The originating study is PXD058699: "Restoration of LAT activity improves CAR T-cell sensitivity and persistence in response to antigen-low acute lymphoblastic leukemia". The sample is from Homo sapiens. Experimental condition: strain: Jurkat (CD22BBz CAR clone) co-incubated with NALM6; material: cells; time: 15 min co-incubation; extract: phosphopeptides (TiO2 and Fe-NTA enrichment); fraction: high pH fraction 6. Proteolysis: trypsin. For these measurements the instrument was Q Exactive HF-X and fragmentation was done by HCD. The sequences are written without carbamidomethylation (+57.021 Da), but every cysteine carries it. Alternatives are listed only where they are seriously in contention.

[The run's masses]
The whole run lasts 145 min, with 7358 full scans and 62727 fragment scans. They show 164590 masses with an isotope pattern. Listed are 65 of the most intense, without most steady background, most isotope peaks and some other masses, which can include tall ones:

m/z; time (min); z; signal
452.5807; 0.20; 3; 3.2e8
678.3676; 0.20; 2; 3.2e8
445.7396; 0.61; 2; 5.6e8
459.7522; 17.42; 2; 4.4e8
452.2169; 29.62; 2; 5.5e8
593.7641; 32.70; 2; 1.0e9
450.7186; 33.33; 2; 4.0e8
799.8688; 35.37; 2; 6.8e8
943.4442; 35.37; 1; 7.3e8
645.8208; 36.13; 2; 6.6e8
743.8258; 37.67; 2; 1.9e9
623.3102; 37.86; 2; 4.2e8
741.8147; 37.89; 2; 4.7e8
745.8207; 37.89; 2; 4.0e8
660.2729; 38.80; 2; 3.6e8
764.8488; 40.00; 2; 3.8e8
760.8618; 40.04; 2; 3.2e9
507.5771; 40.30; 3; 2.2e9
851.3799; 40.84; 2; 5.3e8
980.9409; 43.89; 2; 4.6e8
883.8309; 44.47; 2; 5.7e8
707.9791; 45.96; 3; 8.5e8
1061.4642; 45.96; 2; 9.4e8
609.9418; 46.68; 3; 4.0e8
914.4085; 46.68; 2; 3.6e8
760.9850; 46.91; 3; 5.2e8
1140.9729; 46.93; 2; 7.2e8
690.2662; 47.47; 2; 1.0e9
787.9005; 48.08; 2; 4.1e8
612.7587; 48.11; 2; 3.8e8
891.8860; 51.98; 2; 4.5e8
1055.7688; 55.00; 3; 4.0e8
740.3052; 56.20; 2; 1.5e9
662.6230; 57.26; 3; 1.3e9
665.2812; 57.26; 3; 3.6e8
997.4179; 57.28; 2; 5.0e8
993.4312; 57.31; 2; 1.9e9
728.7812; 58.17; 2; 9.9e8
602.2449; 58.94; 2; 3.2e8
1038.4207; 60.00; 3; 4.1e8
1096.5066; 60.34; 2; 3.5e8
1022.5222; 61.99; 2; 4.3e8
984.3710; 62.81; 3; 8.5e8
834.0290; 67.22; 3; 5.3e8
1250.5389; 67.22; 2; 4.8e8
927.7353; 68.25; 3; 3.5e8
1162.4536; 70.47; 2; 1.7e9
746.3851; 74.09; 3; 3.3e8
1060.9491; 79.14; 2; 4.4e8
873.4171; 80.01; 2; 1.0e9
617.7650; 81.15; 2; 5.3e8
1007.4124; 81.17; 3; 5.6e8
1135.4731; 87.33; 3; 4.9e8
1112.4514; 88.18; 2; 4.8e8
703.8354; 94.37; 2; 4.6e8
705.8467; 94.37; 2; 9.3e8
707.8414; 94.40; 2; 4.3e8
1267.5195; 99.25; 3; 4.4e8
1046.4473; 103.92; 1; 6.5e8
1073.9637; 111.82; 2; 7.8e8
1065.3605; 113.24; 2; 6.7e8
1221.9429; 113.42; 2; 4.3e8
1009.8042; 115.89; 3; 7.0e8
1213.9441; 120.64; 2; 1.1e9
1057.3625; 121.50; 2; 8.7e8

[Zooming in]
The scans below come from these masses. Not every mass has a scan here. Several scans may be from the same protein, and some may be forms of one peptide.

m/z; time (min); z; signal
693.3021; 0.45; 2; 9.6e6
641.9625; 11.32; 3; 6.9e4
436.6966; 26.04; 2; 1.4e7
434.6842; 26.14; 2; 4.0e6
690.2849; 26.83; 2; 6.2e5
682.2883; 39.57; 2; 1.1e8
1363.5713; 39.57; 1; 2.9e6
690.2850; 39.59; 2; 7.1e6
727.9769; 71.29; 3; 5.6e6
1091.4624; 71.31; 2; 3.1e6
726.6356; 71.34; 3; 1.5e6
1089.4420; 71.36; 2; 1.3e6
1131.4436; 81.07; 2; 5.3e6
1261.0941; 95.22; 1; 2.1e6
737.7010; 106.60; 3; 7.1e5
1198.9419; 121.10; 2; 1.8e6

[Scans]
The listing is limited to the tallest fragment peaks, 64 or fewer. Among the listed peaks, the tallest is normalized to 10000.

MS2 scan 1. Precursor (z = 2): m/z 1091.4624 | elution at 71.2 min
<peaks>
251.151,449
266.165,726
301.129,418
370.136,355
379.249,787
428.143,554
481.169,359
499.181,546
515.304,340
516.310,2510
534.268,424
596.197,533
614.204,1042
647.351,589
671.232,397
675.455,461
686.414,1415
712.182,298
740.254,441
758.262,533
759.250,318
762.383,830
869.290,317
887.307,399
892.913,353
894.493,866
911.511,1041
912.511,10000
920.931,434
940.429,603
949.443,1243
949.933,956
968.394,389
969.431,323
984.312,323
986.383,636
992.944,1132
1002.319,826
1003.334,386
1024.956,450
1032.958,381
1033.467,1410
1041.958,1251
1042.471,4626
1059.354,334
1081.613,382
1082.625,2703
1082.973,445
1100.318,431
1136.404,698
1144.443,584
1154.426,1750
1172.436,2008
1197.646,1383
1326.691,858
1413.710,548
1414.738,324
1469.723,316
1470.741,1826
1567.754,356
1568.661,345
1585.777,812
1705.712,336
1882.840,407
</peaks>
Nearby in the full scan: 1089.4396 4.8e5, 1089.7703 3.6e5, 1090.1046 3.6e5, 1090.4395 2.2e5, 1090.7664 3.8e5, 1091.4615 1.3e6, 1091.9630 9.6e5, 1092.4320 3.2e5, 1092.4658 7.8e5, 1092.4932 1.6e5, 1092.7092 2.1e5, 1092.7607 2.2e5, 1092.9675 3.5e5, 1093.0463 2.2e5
Candidate: GEGGS(+79.97)EDGSEDGLPEGIHLDK(+4.03)
Confidence: 99%
Lower-ranked matches: none found
Fragment ions:
| m/z | ion |
|---|---|
| 251.151 | int(IH) |
| 266.165 | y2 |
| 370.136 | b5-H3PO4 |
| 379.249 | y3 |
| 499.181 | b6-H3PO4 |
| 516.310 | y4 |
| 534.268 | int(PEGIH) |
| 614.204 | b7-H3PO4 |
| 647.351 | int(PEGIHL) |
| 671.232 | b8-H3PO4 |
| 686.414 | y6 |
| 712.182 | b7 |
| 758.262 | b9-H3PO4 |
| 887.307 | b10-H3PO4 |
| 894.493 | y8-H2O |
| 912.511 | y8 |
| 920.931 | y18-H3PO4++ |
| 949.443 | y19-H3PO4++ |
| 1002.319 | b11-H3PO4 |
| 1042.471 | precursor-H3PO4++ |
| 1059.354 | b12-H3PO4 |
| 1082.625 | y10 |
| 1100.318 | b11 |
| 1172.436 | b13-H3PO4 |
| 1197.646 | y11 |
| 1326.691 | y12 |
| 1413.710 | y13 |
| 1470.741 | y14 |
| 1567.754 | y15-H2O |
| 1585.777 | y15 |
| 1705.712 | b18-H3PO4 |

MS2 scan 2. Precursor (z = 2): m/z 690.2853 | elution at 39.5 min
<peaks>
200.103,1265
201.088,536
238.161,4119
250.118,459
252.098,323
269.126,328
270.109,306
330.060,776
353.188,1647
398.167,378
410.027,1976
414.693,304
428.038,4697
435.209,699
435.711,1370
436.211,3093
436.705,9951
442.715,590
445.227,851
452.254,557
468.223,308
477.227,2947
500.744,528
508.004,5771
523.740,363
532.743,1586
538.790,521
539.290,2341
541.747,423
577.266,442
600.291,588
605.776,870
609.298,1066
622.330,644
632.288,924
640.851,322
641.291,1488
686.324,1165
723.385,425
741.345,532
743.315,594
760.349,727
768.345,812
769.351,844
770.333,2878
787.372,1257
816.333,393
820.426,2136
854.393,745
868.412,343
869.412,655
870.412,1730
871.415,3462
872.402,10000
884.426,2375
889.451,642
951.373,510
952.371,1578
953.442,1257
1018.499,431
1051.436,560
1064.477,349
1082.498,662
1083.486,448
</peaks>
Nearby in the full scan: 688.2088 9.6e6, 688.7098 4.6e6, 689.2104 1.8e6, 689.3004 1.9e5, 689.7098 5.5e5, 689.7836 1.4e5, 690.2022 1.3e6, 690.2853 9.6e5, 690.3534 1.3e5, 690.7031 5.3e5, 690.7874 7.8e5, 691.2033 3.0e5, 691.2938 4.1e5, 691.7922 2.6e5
Candidate: AGAES(+79.97)PTM(+15.99)SVDGR(+6.02)
Confidence: 99%
Lower-ranked matches: none found
Fragment ions:
| m/z | ion |
|---|---|
| 200.103 | b3 |
| 238.161 | y2 |
| 353.188 | y3 |
| 398.167 | b5-H3PO4 |
| 442.715 | y8++ |
| 452.254 | y4 |
| 477.227 | y9-H3PO4++ |
| 539.290 | y5 |
| 541.747 | y10-H3PO4++ |
| 577.266 | y11-H3PO4++ |
| 605.776 | y12-H3PO4++ |
| 622.330 | y6-CH4SO |
| 641.291 | precursor-H3PO4++ |
| 686.324 | y6 |
| 787.372 | y7 |
| 820.426 | y8-CH4SO |
| 884.426 | y8 |
| 953.442 | y9-H3PO4 |
| 1082.498 | y10-H3PO4 |

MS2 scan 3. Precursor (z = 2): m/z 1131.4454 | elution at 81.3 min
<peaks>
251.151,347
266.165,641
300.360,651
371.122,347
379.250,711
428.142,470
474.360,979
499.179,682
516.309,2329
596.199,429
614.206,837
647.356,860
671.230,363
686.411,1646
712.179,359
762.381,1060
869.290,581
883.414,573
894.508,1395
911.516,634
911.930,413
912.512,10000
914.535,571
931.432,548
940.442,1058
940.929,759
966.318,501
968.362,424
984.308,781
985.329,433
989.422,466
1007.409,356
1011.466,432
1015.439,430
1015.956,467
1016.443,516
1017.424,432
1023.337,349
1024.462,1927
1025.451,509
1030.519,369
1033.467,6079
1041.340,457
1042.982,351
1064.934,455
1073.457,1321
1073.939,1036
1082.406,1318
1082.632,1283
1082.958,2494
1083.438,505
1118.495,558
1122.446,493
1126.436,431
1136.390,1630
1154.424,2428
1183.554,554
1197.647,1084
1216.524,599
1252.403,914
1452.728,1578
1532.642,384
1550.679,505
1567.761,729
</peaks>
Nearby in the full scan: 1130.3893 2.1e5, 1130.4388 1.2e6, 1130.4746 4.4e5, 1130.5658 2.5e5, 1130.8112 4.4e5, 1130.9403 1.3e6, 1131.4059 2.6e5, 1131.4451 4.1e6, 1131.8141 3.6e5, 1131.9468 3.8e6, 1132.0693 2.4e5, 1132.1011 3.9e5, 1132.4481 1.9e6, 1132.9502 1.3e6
Relative to scan 1, this peptide measures about 79.97 Da heavier. Shared peaks include scan 1's b7, y2, y3, y4, y6, y8, y10 and y11.
Candidate: GEGGS(+79.97)EDGS(+79.97)EDGLPEGIHLDK(+4.03)
Confidence: 99%
Lower-ranked matches: none found
Fragment ions:
| m/z | ion |
|---|---|
| 251.151 | int(IH) |
| 266.165 | y2 |
| 379.250 | y3 |
| 499.179 | b6-H3PO4 |
| 516.309 | y4 |
| 614.206 | b7-H3PO4 |
| 647.356 | int(PEGIHL) |
| 671.230 | b8-H3PO4 |
| 686.411 | y6 |
| 712.179 | b7 |
| 894.508 | y8-H2O |
| 912.512 | y8 |
| 989.422 | y19-H3PO4++ |
| 1082.632 | y10 |
| 1122.446 | precursor-H2O++ |
| 1197.647 | y11 |
| 1252.403 | b13-H3PO4 |
| 1452.728 | y14-H3PO4 |
| 1567.761 | y15-H3PO4 |

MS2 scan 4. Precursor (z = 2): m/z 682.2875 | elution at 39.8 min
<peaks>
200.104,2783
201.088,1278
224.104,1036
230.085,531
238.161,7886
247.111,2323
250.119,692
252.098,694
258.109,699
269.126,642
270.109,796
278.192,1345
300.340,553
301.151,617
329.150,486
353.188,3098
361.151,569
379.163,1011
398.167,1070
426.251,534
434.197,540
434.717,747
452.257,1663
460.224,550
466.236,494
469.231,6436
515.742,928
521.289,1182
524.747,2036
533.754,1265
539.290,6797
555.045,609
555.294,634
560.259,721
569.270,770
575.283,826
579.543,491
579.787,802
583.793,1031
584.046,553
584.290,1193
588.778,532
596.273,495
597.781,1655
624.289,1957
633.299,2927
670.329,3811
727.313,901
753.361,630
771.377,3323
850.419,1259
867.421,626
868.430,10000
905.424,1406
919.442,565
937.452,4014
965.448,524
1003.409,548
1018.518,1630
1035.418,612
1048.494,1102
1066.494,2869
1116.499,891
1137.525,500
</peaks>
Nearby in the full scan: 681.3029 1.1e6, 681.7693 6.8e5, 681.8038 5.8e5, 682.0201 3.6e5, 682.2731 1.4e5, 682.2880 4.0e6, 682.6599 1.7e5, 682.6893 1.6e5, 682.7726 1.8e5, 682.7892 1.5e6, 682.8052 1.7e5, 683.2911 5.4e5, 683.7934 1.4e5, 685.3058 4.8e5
Relative to scan 2, the neutral mass is about 16.00 Da lighter. The peaks in common include scan 2's b3, y2, y3, y4 and y5. Moved by the same mass, divided by the ion's charge: that scan's y6 to 670.329, y7 to 771.377, y8 to 868.430, y8++ to 434.717.
Candidate: AGAES(+79.97)PTMSVDGR(+6.02)
Confidence: 99%
Lower-ranked matches: none found
Fragment ions:
| m/z | ion |
|---|---|
| 200.104 | b3 |
| 201.088 | int(AE) |
| 238.161 | y2 |
| 258.109 | int(GAE) |
| 301.151 | a4 |
| 329.150 | b4 |
| 353.188 | y3 |
| 398.167 | b5-H3PO4 |
| 434.717 | y8++ |
| 452.257 | y4 |
| 469.231 | y9-H3PO4++ |
| 533.754 | y10-H3PO4++ |
| 539.290 | y5 |
| 569.270 | y11-H3PO4++ |
| 596.273 | b7-H3PO4 |
| 597.781 | y12-H3PO4++ |
| 633.299 | precursor-H3PO4++ |
| 670.329 | y6 |
| 727.313 | b8-H3PO4 |
| 753.361 | y7-H2O |
| 771.377 | y7 |
| 850.419 | y8-H2O |
| 868.430 | y8 |
| 937.452 | y9-H3PO4 |
| 1066.494 | y10-H3PO4 |
| 1137.525 | y11-H3PO4 |

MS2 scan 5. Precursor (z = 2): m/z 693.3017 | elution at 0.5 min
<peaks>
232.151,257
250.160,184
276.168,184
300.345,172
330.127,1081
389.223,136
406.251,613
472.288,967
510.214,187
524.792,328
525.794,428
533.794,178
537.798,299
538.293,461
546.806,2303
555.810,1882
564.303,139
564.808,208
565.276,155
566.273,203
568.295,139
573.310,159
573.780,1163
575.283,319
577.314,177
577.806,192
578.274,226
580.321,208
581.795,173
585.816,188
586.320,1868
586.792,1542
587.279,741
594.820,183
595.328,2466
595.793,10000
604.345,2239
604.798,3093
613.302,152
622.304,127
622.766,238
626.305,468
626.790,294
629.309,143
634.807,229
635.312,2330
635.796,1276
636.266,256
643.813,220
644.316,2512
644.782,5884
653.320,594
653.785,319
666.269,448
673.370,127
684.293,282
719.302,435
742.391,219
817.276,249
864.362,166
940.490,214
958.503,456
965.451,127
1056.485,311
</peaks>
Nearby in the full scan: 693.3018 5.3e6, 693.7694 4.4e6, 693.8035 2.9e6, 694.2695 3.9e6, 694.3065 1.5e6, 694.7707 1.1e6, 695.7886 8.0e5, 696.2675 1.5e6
Candidate: R(+6.02)S(+79.97)PTSS(+79.97)PTPQR(+6.02)
Confidence: 40%
Lower-ranked matches: none found
Fragment ions:
| m/z | ion |
|---|---|
| 232.151 | b2-H3PO4 |
| 330.127 | b2 |
| 389.223 | y3-NH3 |
| 406.251 | y3 |
| 510.214 | b4-H2O |
| 604.345 | y5 |
| 644.316 | precursor-H3PO4++ |
| 673.370 | y6-H3PO4 |
| 684.293 | precursor-H2O++ |
| 958.503 | y9-H3PO4 |
| 1056.485 | y9 |

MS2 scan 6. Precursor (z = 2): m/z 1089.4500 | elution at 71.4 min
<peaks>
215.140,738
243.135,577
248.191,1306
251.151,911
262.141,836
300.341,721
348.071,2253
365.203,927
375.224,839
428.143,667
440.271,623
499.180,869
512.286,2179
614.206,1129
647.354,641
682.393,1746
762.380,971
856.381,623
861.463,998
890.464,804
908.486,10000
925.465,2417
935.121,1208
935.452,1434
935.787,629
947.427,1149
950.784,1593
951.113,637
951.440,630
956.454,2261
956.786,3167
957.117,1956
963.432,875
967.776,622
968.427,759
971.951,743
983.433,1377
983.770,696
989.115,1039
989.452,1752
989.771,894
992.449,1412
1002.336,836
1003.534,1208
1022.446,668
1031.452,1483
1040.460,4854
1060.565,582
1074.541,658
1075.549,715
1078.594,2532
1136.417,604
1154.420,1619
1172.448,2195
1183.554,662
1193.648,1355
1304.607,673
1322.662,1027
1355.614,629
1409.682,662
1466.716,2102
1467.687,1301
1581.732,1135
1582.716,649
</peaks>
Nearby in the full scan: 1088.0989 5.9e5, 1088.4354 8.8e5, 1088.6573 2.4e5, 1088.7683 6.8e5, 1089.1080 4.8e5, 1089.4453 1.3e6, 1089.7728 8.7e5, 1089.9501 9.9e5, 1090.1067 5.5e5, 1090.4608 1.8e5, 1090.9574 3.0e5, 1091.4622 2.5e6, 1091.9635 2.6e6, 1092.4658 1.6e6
Relative to scan 1, this peptide measures about 4.02 Da lighter. Moved by the same mass: scan 1's y2 to 262.141, y3 to 375.224, y4 to 512.286, y6 to 682.393, y8 to 908.486.
Candidate: GEGGS(+79.97)EDGSEDGLPEGIHLDK
Confidence: 99%
Lower-ranked matches: none found
Fragment ions:
| m/z | ion |
|---|---|
| 251.151 | int(IH) |
| 262.141 | y2 |
| 375.224 | y3 |
| 499.180 | b6-H3PO4 |
| 512.286 | y4 |
| 614.206 | b7-H3PO4 |
| 647.354 | int(PEGIHL) |
| 682.393 | y6 |
| 908.486 | y8 |
| 947.427 | y19-H3PO4++ |
| 1002.336 | b11-H3PO4 |
| 1040.460 | precursor-H3PO4++ |
| 1078.594 | y10 |
| 1172.448 | b13-H3PO4 |
| 1322.662 | y12 |
| 1409.682 | y13 |
| 1466.716 | y14 |
| 1581.732 | y15 |

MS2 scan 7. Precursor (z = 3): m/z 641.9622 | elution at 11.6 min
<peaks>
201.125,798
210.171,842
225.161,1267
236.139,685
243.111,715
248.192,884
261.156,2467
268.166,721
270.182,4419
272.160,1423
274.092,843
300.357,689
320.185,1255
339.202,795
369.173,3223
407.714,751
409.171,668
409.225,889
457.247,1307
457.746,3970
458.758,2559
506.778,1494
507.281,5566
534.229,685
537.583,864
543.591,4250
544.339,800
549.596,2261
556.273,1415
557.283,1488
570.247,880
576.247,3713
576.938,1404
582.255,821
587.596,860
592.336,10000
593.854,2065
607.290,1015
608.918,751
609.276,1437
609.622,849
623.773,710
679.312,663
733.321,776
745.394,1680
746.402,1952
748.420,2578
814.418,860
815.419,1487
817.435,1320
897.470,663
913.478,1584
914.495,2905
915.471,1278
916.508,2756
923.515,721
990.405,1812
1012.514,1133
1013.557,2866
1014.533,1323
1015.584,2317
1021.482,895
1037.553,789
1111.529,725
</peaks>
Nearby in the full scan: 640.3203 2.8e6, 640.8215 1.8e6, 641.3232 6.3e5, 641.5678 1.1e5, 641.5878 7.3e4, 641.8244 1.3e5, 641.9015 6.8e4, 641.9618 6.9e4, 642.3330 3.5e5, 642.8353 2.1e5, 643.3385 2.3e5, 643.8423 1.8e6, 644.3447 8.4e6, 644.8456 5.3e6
Candidate: unassigned

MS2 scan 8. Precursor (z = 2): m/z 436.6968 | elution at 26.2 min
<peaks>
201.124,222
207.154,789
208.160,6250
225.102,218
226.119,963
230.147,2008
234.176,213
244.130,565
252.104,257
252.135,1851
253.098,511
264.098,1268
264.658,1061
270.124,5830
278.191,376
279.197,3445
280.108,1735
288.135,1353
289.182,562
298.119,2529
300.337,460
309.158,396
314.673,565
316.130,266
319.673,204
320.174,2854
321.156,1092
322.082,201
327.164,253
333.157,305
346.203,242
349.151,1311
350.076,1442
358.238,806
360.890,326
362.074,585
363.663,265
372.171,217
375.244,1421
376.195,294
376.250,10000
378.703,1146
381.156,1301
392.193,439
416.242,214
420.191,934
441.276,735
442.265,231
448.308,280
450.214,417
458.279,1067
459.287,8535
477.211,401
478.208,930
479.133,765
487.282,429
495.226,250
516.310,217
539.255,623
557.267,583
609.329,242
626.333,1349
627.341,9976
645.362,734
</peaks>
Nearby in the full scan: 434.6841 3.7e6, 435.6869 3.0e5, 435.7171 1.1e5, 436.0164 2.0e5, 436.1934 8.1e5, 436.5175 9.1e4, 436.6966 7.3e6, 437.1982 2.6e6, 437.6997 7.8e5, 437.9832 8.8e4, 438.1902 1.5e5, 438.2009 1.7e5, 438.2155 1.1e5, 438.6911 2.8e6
Candidate: EWT(+79.97)PAGK(+4.03)
Confidence: 99%
Lower-ranked matches: none found
Fragment ions:
| m/z | ion |
|---|---|
| 208.160 | y2 |
| 226.119 | int(PAG) |
| 230.147 | y5-H3PO4++ |
| 279.197 | y3 |
| 288.135 | a2 |
| 298.119 | b2-H2O |
| 316.130 | b2 |
| 358.238 | y4-H2O |
| 363.663 | y6-NH3++ |
| 376.250 | y4 |
| 459.287 | y5-H3PO4 |
| 479.133 | b3-H2O |
| 539.255 | y5-H2O |
| 557.267 | y5 |
| 645.362 | y6-H3PO4 |

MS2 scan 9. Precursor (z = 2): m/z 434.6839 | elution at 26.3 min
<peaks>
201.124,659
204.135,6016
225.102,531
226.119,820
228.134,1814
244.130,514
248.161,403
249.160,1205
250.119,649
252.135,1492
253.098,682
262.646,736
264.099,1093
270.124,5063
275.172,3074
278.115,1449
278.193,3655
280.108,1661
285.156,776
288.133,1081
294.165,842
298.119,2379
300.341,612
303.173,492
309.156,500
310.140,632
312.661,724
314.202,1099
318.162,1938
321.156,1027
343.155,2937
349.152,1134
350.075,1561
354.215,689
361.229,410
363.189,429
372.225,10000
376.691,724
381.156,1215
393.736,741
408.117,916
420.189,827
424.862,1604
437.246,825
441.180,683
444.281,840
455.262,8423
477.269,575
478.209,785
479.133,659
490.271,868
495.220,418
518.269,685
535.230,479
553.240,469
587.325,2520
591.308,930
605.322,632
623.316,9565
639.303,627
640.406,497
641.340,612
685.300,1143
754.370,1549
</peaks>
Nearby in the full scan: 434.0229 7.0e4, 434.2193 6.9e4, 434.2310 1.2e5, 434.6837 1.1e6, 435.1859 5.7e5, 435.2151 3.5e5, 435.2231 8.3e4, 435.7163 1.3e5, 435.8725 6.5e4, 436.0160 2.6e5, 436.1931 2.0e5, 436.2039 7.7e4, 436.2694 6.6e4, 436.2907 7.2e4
Compared with scan 8, this peptide measures about 4.03 Da lighter. Shifted by that mass: that scan's y2 to 204.135, y3 to 275.172, y4 to 372.225, y5 to 553.240.
Candidate: EWT(+79.97)PAGK
Confidence: 95%
Lower-ranked matches: none found
Fragment ions:
| m/z | ion |
|---|---|
| 204.135 | y2 |
| 226.119 | int(PAG) |
| 228.134 | y5-H3PO4++ |
| 275.172 | y3 |
| 288.133 | a2 |
| 298.119 | b2-H2O |
| 354.215 | y4-H2O |
| 372.225 | y4 |
| 455.262 | y5-H3PO4 |
| 479.133 | b3-H2O |
| 535.230 | y5-H2O |
| 553.240 | y5 |
| 641.340 | y6-H3PO4 |

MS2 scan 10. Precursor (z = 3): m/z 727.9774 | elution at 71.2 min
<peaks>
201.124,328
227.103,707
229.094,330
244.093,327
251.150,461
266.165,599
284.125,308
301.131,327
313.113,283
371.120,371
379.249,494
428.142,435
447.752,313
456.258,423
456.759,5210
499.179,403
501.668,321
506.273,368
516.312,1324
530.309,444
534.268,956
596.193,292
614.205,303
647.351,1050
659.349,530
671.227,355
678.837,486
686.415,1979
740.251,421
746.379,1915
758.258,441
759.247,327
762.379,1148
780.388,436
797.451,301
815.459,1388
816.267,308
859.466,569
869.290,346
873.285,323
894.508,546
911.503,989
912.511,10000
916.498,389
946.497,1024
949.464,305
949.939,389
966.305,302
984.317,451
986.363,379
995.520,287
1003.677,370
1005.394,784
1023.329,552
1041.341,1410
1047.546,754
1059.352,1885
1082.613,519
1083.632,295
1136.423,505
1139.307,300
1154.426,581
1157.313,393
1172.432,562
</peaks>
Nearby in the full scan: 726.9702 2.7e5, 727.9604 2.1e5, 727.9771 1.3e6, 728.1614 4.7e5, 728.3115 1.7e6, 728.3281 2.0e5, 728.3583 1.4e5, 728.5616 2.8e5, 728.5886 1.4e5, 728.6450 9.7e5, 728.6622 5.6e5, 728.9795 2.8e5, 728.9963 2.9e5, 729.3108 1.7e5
The same neutral mass as scan 1, at another charge and at about the same time. Shared peaks include scan 1's y2, y3, y4, y6, y8 and y10.
Candidate: GEGGS(+79.97)EDGSEDGLPEGIHLDK(+4.03)
Confidence: 50%
Lower-ranked matches: GEGGSEDGS(+79.97)EDGLPEGIHLDK(+4.03), 45%
Fragment ions (top candidate):
| m/z | ion |
|---|---|
| 227.103 | int(PE) |
| 244.093 | b3 |
| 251.150 | int(IH) |
| 266.165 | y2 |
| 284.125 | int(PEG) |
| 379.249 | y3 |
| 447.752 | y8-H2O++ |
| 456.759 | y8++ |
| 499.179 | b6-H3PO4 |
| 516.312 | y4 |
| 534.268 | int(PEGIH) |
| 614.205 | b7-H3PO4 |
| 647.351 | int(PEGIHL) |
| 671.227 | b8-H3PO4 |
| 686.415 | y6 |
| 758.258 | b9-H3PO4 |
| 797.451 | y7-H2O |
| 815.459 | y7 |
| 894.508 | y8-H2O |
| 912.511 | y8 |
| 1059.352 | b12-H3PO4 |
| 1082.613 | y10 |
| 1139.307 | b12-H2O |
| 1172.432 | b13-H3PO4 |

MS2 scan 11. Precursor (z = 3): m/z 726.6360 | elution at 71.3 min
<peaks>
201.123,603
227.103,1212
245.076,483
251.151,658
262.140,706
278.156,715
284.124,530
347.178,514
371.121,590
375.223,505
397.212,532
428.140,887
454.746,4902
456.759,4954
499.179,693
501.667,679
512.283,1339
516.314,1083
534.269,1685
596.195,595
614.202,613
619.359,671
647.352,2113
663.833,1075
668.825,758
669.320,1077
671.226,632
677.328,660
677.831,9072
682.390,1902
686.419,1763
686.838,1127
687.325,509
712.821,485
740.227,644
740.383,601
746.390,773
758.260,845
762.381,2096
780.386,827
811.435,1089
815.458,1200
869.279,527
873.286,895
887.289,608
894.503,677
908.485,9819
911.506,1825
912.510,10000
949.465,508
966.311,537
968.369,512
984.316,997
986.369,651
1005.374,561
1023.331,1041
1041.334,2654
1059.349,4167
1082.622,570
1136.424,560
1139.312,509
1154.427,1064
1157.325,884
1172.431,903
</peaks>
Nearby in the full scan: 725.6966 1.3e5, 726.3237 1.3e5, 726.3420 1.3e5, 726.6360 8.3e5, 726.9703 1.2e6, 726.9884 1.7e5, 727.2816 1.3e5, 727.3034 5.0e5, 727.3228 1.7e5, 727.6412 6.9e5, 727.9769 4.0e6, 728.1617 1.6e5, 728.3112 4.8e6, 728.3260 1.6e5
Same neutral mass as scan 6, in a different charge state and at about the same time. Shared peaks include that scan's y2, y3, y4, y6 and y8.
Candidate: GEGGS(+79.97)EDGSEDGLPEGIHLDK
Confidence: 50%
Lower-ranked matches: GEGGSEDGS(+79.97)EDGLPEGIHLDK, 50%
Fragment ions (top candidate):
| m/z | ion |
|---|---|
| 262.140 | y2 |
| 284.124 | int(PEG) |
| 375.223 | y3 |
| 397.212 | y7-H2O++ |
| 454.746 | y8++ |
| 499.179 | b6-H3PO4 |
| 512.283 | y4 |
| 534.269 | int(PEGIH) |
| 614.202 | b7-H3PO4 |
| 647.352 | int(PEGIHL) |
| 671.226 | b8-H3PO4 |
| 682.390 | y6 |
| 758.260 | b9-H3PO4 |
| 811.435 | y7 |
| 908.485 | y8 |
| 1059.349 | b12-H3PO4 |
| 1139.312 | b12-H2O |
| 1157.325 | b12 |
| 1172.431 | b13-H3PO4 |

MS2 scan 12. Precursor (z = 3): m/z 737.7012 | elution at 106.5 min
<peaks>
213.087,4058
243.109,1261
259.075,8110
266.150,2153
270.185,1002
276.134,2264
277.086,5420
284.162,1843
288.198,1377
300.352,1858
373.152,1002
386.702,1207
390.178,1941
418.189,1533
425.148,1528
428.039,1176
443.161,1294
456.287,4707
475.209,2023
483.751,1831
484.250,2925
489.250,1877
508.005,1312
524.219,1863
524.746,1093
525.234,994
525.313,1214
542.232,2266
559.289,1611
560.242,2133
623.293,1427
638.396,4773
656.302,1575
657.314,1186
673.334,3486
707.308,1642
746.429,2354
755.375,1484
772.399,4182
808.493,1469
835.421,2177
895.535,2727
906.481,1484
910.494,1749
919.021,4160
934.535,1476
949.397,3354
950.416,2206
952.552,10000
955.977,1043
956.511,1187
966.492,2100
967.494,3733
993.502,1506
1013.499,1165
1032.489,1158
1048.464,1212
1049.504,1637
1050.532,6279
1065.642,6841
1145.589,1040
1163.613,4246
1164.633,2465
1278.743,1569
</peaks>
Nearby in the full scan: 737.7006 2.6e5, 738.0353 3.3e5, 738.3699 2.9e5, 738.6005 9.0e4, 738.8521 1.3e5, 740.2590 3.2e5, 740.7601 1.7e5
Candidate: EM(+15.99)PSVFQNVLGSAVLS(+79.97)PAHK(+4.03)
Confidence: 99%
Lower-ranked matches: none found
Fragment ions:
| m/z | ion |
|---|---|
| 213.087 | b2-CH4SO |
| 243.109 | int(QN) |
| 259.075 | b2-H2O |
| 266.150 | int(PSV-H2O) |
| 270.185 | y2-H2O |
| 276.134 | int(FQ) |
| 277.086 | b2 |
| 284.162 | int(PSV) |
| 288.198 | y2 |
| 390.178 | int(FQN) |
| 443.161 | b4-H2O |
| 456.287 | y4 |
| 525.313 | y5-H3PO4 |
| 542.232 | b5-H2O |
| 559.289 | int(PSVFQ) |
| 560.242 | b5 |
| 623.293 | y5 |
| 638.396 | y6-H3PO4 |
| 673.334 | int(PSVFQN) |
| 707.308 | b6 |
| 808.493 | y8-H3PO4 |
| 835.421 | y7 |
| 895.535 | y9-H3PO4 |
| 906.481 | y8 |
| 919.021 | y18-H3PO4++ |
| 949.397 | b8 |
| 952.552 | y10-H3PO4 |
| 993.502 | y9 |
| 1048.464 | b9 |
| 1050.532 | y10 |
| 1065.642 | y11-H3PO4 |
| 1145.589 | y11-H2O |
| 1163.613 | y11 |
| 1278.743 | y13-H3PO4 |

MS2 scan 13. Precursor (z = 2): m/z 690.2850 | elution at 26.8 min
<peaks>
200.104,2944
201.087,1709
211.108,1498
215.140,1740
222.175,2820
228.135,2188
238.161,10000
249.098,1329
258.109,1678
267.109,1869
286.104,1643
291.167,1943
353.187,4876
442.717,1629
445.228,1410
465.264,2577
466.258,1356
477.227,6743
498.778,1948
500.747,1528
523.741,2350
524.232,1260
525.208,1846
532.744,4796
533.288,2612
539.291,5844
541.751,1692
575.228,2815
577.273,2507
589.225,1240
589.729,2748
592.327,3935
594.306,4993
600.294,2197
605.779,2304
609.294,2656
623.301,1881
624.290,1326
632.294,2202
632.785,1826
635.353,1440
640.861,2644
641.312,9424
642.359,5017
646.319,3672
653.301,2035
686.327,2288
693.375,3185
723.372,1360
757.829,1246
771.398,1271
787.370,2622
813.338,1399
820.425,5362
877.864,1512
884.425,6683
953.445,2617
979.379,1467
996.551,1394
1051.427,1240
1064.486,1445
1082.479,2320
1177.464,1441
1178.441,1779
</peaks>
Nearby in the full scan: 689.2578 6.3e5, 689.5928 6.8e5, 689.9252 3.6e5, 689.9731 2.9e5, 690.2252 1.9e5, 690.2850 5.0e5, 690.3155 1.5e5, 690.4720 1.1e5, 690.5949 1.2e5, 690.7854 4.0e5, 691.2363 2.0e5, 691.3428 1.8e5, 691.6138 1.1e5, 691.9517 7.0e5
The same precursor as scan 2, but 13 min earlier. The peaks in common include scan 2's b3, y2, y3, y5, y6, y7, y8 and y8++.
Candidate: AGAES(+79.97)PTM(+15.99)SVDGR(+6.02)
Confidence: 99%
Lower-ranked matches: none found
Fragment ions:
| m/z | ion |
|---|---|
| 200.104 | b3 |
| 238.161 | y2 |
| 258.109 | int(GAE) |
| 353.187 | y3 |
| 442.717 | y8++ |
| 477.227 | y9-H3PO4++ |
| 539.291 | y5 |
| 541.751 | y10-H3PO4++ |
| 577.273 | y11-H3PO4++ |
| 605.779 | y12-H3PO4++ |
| 686.327 | y6 |
| 723.372 | y7-CH4SO |
| 787.370 | y7 |
| 820.425 | y8-CH4SO |
| 884.425 | y8 |
| 953.445 | y9-H3PO4 |
| 1051.427 | y9 |
| 1082.479 | y10-H3PO4 |

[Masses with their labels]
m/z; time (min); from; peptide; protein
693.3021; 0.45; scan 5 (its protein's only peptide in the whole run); R(+6.02)S(+79.97)PTSS(+79.97)PTPQR(+6.02) (only a guess); DNM1, if the peptide is right (rests on one peptide)
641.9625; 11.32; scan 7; unknown; -
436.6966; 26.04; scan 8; EWT(+79.97)PAGK(+4.03); AP3B1
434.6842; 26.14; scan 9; EWT(+79.97)PAGK; AP3B1
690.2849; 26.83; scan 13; AGAES(+79.97)PTM(+15.99)SVDGR(+6.02); ZNF217
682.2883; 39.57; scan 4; AGAES(+79.97)PTMSVDGR(+6.02); ZNF217
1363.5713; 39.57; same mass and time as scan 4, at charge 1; AGAES(+79.97)PTMSVDGR(+6.02); ZNF217
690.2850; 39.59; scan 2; AGAES(+79.97)PTM(+15.99)SVDGR(+6.02); ZNF217
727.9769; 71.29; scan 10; GEGGS(+79.97)EDGSEDGLPEGIHLDK(+4.03) (site uncertain); ZNF217
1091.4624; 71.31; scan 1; GEGGS(+79.97)EDGSEDGLPEGIHLDK(+4.03); ZNF217
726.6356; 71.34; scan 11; GEGGS(+79.97)EDGSEDGLPEGIHLDK (site uncertain); ZNF217
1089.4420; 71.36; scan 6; GEGGS(+79.97)EDGSEDGLPEGIHLDK; ZNF217
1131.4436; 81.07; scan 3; GEGGS(+79.97)EDGS(+79.97)EDGLPEGIHLDK(+4.03); ZNF217
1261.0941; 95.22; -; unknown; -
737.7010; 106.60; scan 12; EM(+15.99)PSVFQNVLGSAVLS(+79.97)PAHK(+4.03); ZNF217
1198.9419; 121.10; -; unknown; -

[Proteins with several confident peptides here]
- Scans 1, 2, 3, 4, 6, 10, 11, 12 and 13: 3 peptides of Zinc finger protein 217 (ZNF217, O75362). These scans cover residues 403-415, 437-457 and 578-597 of its 1048 residues.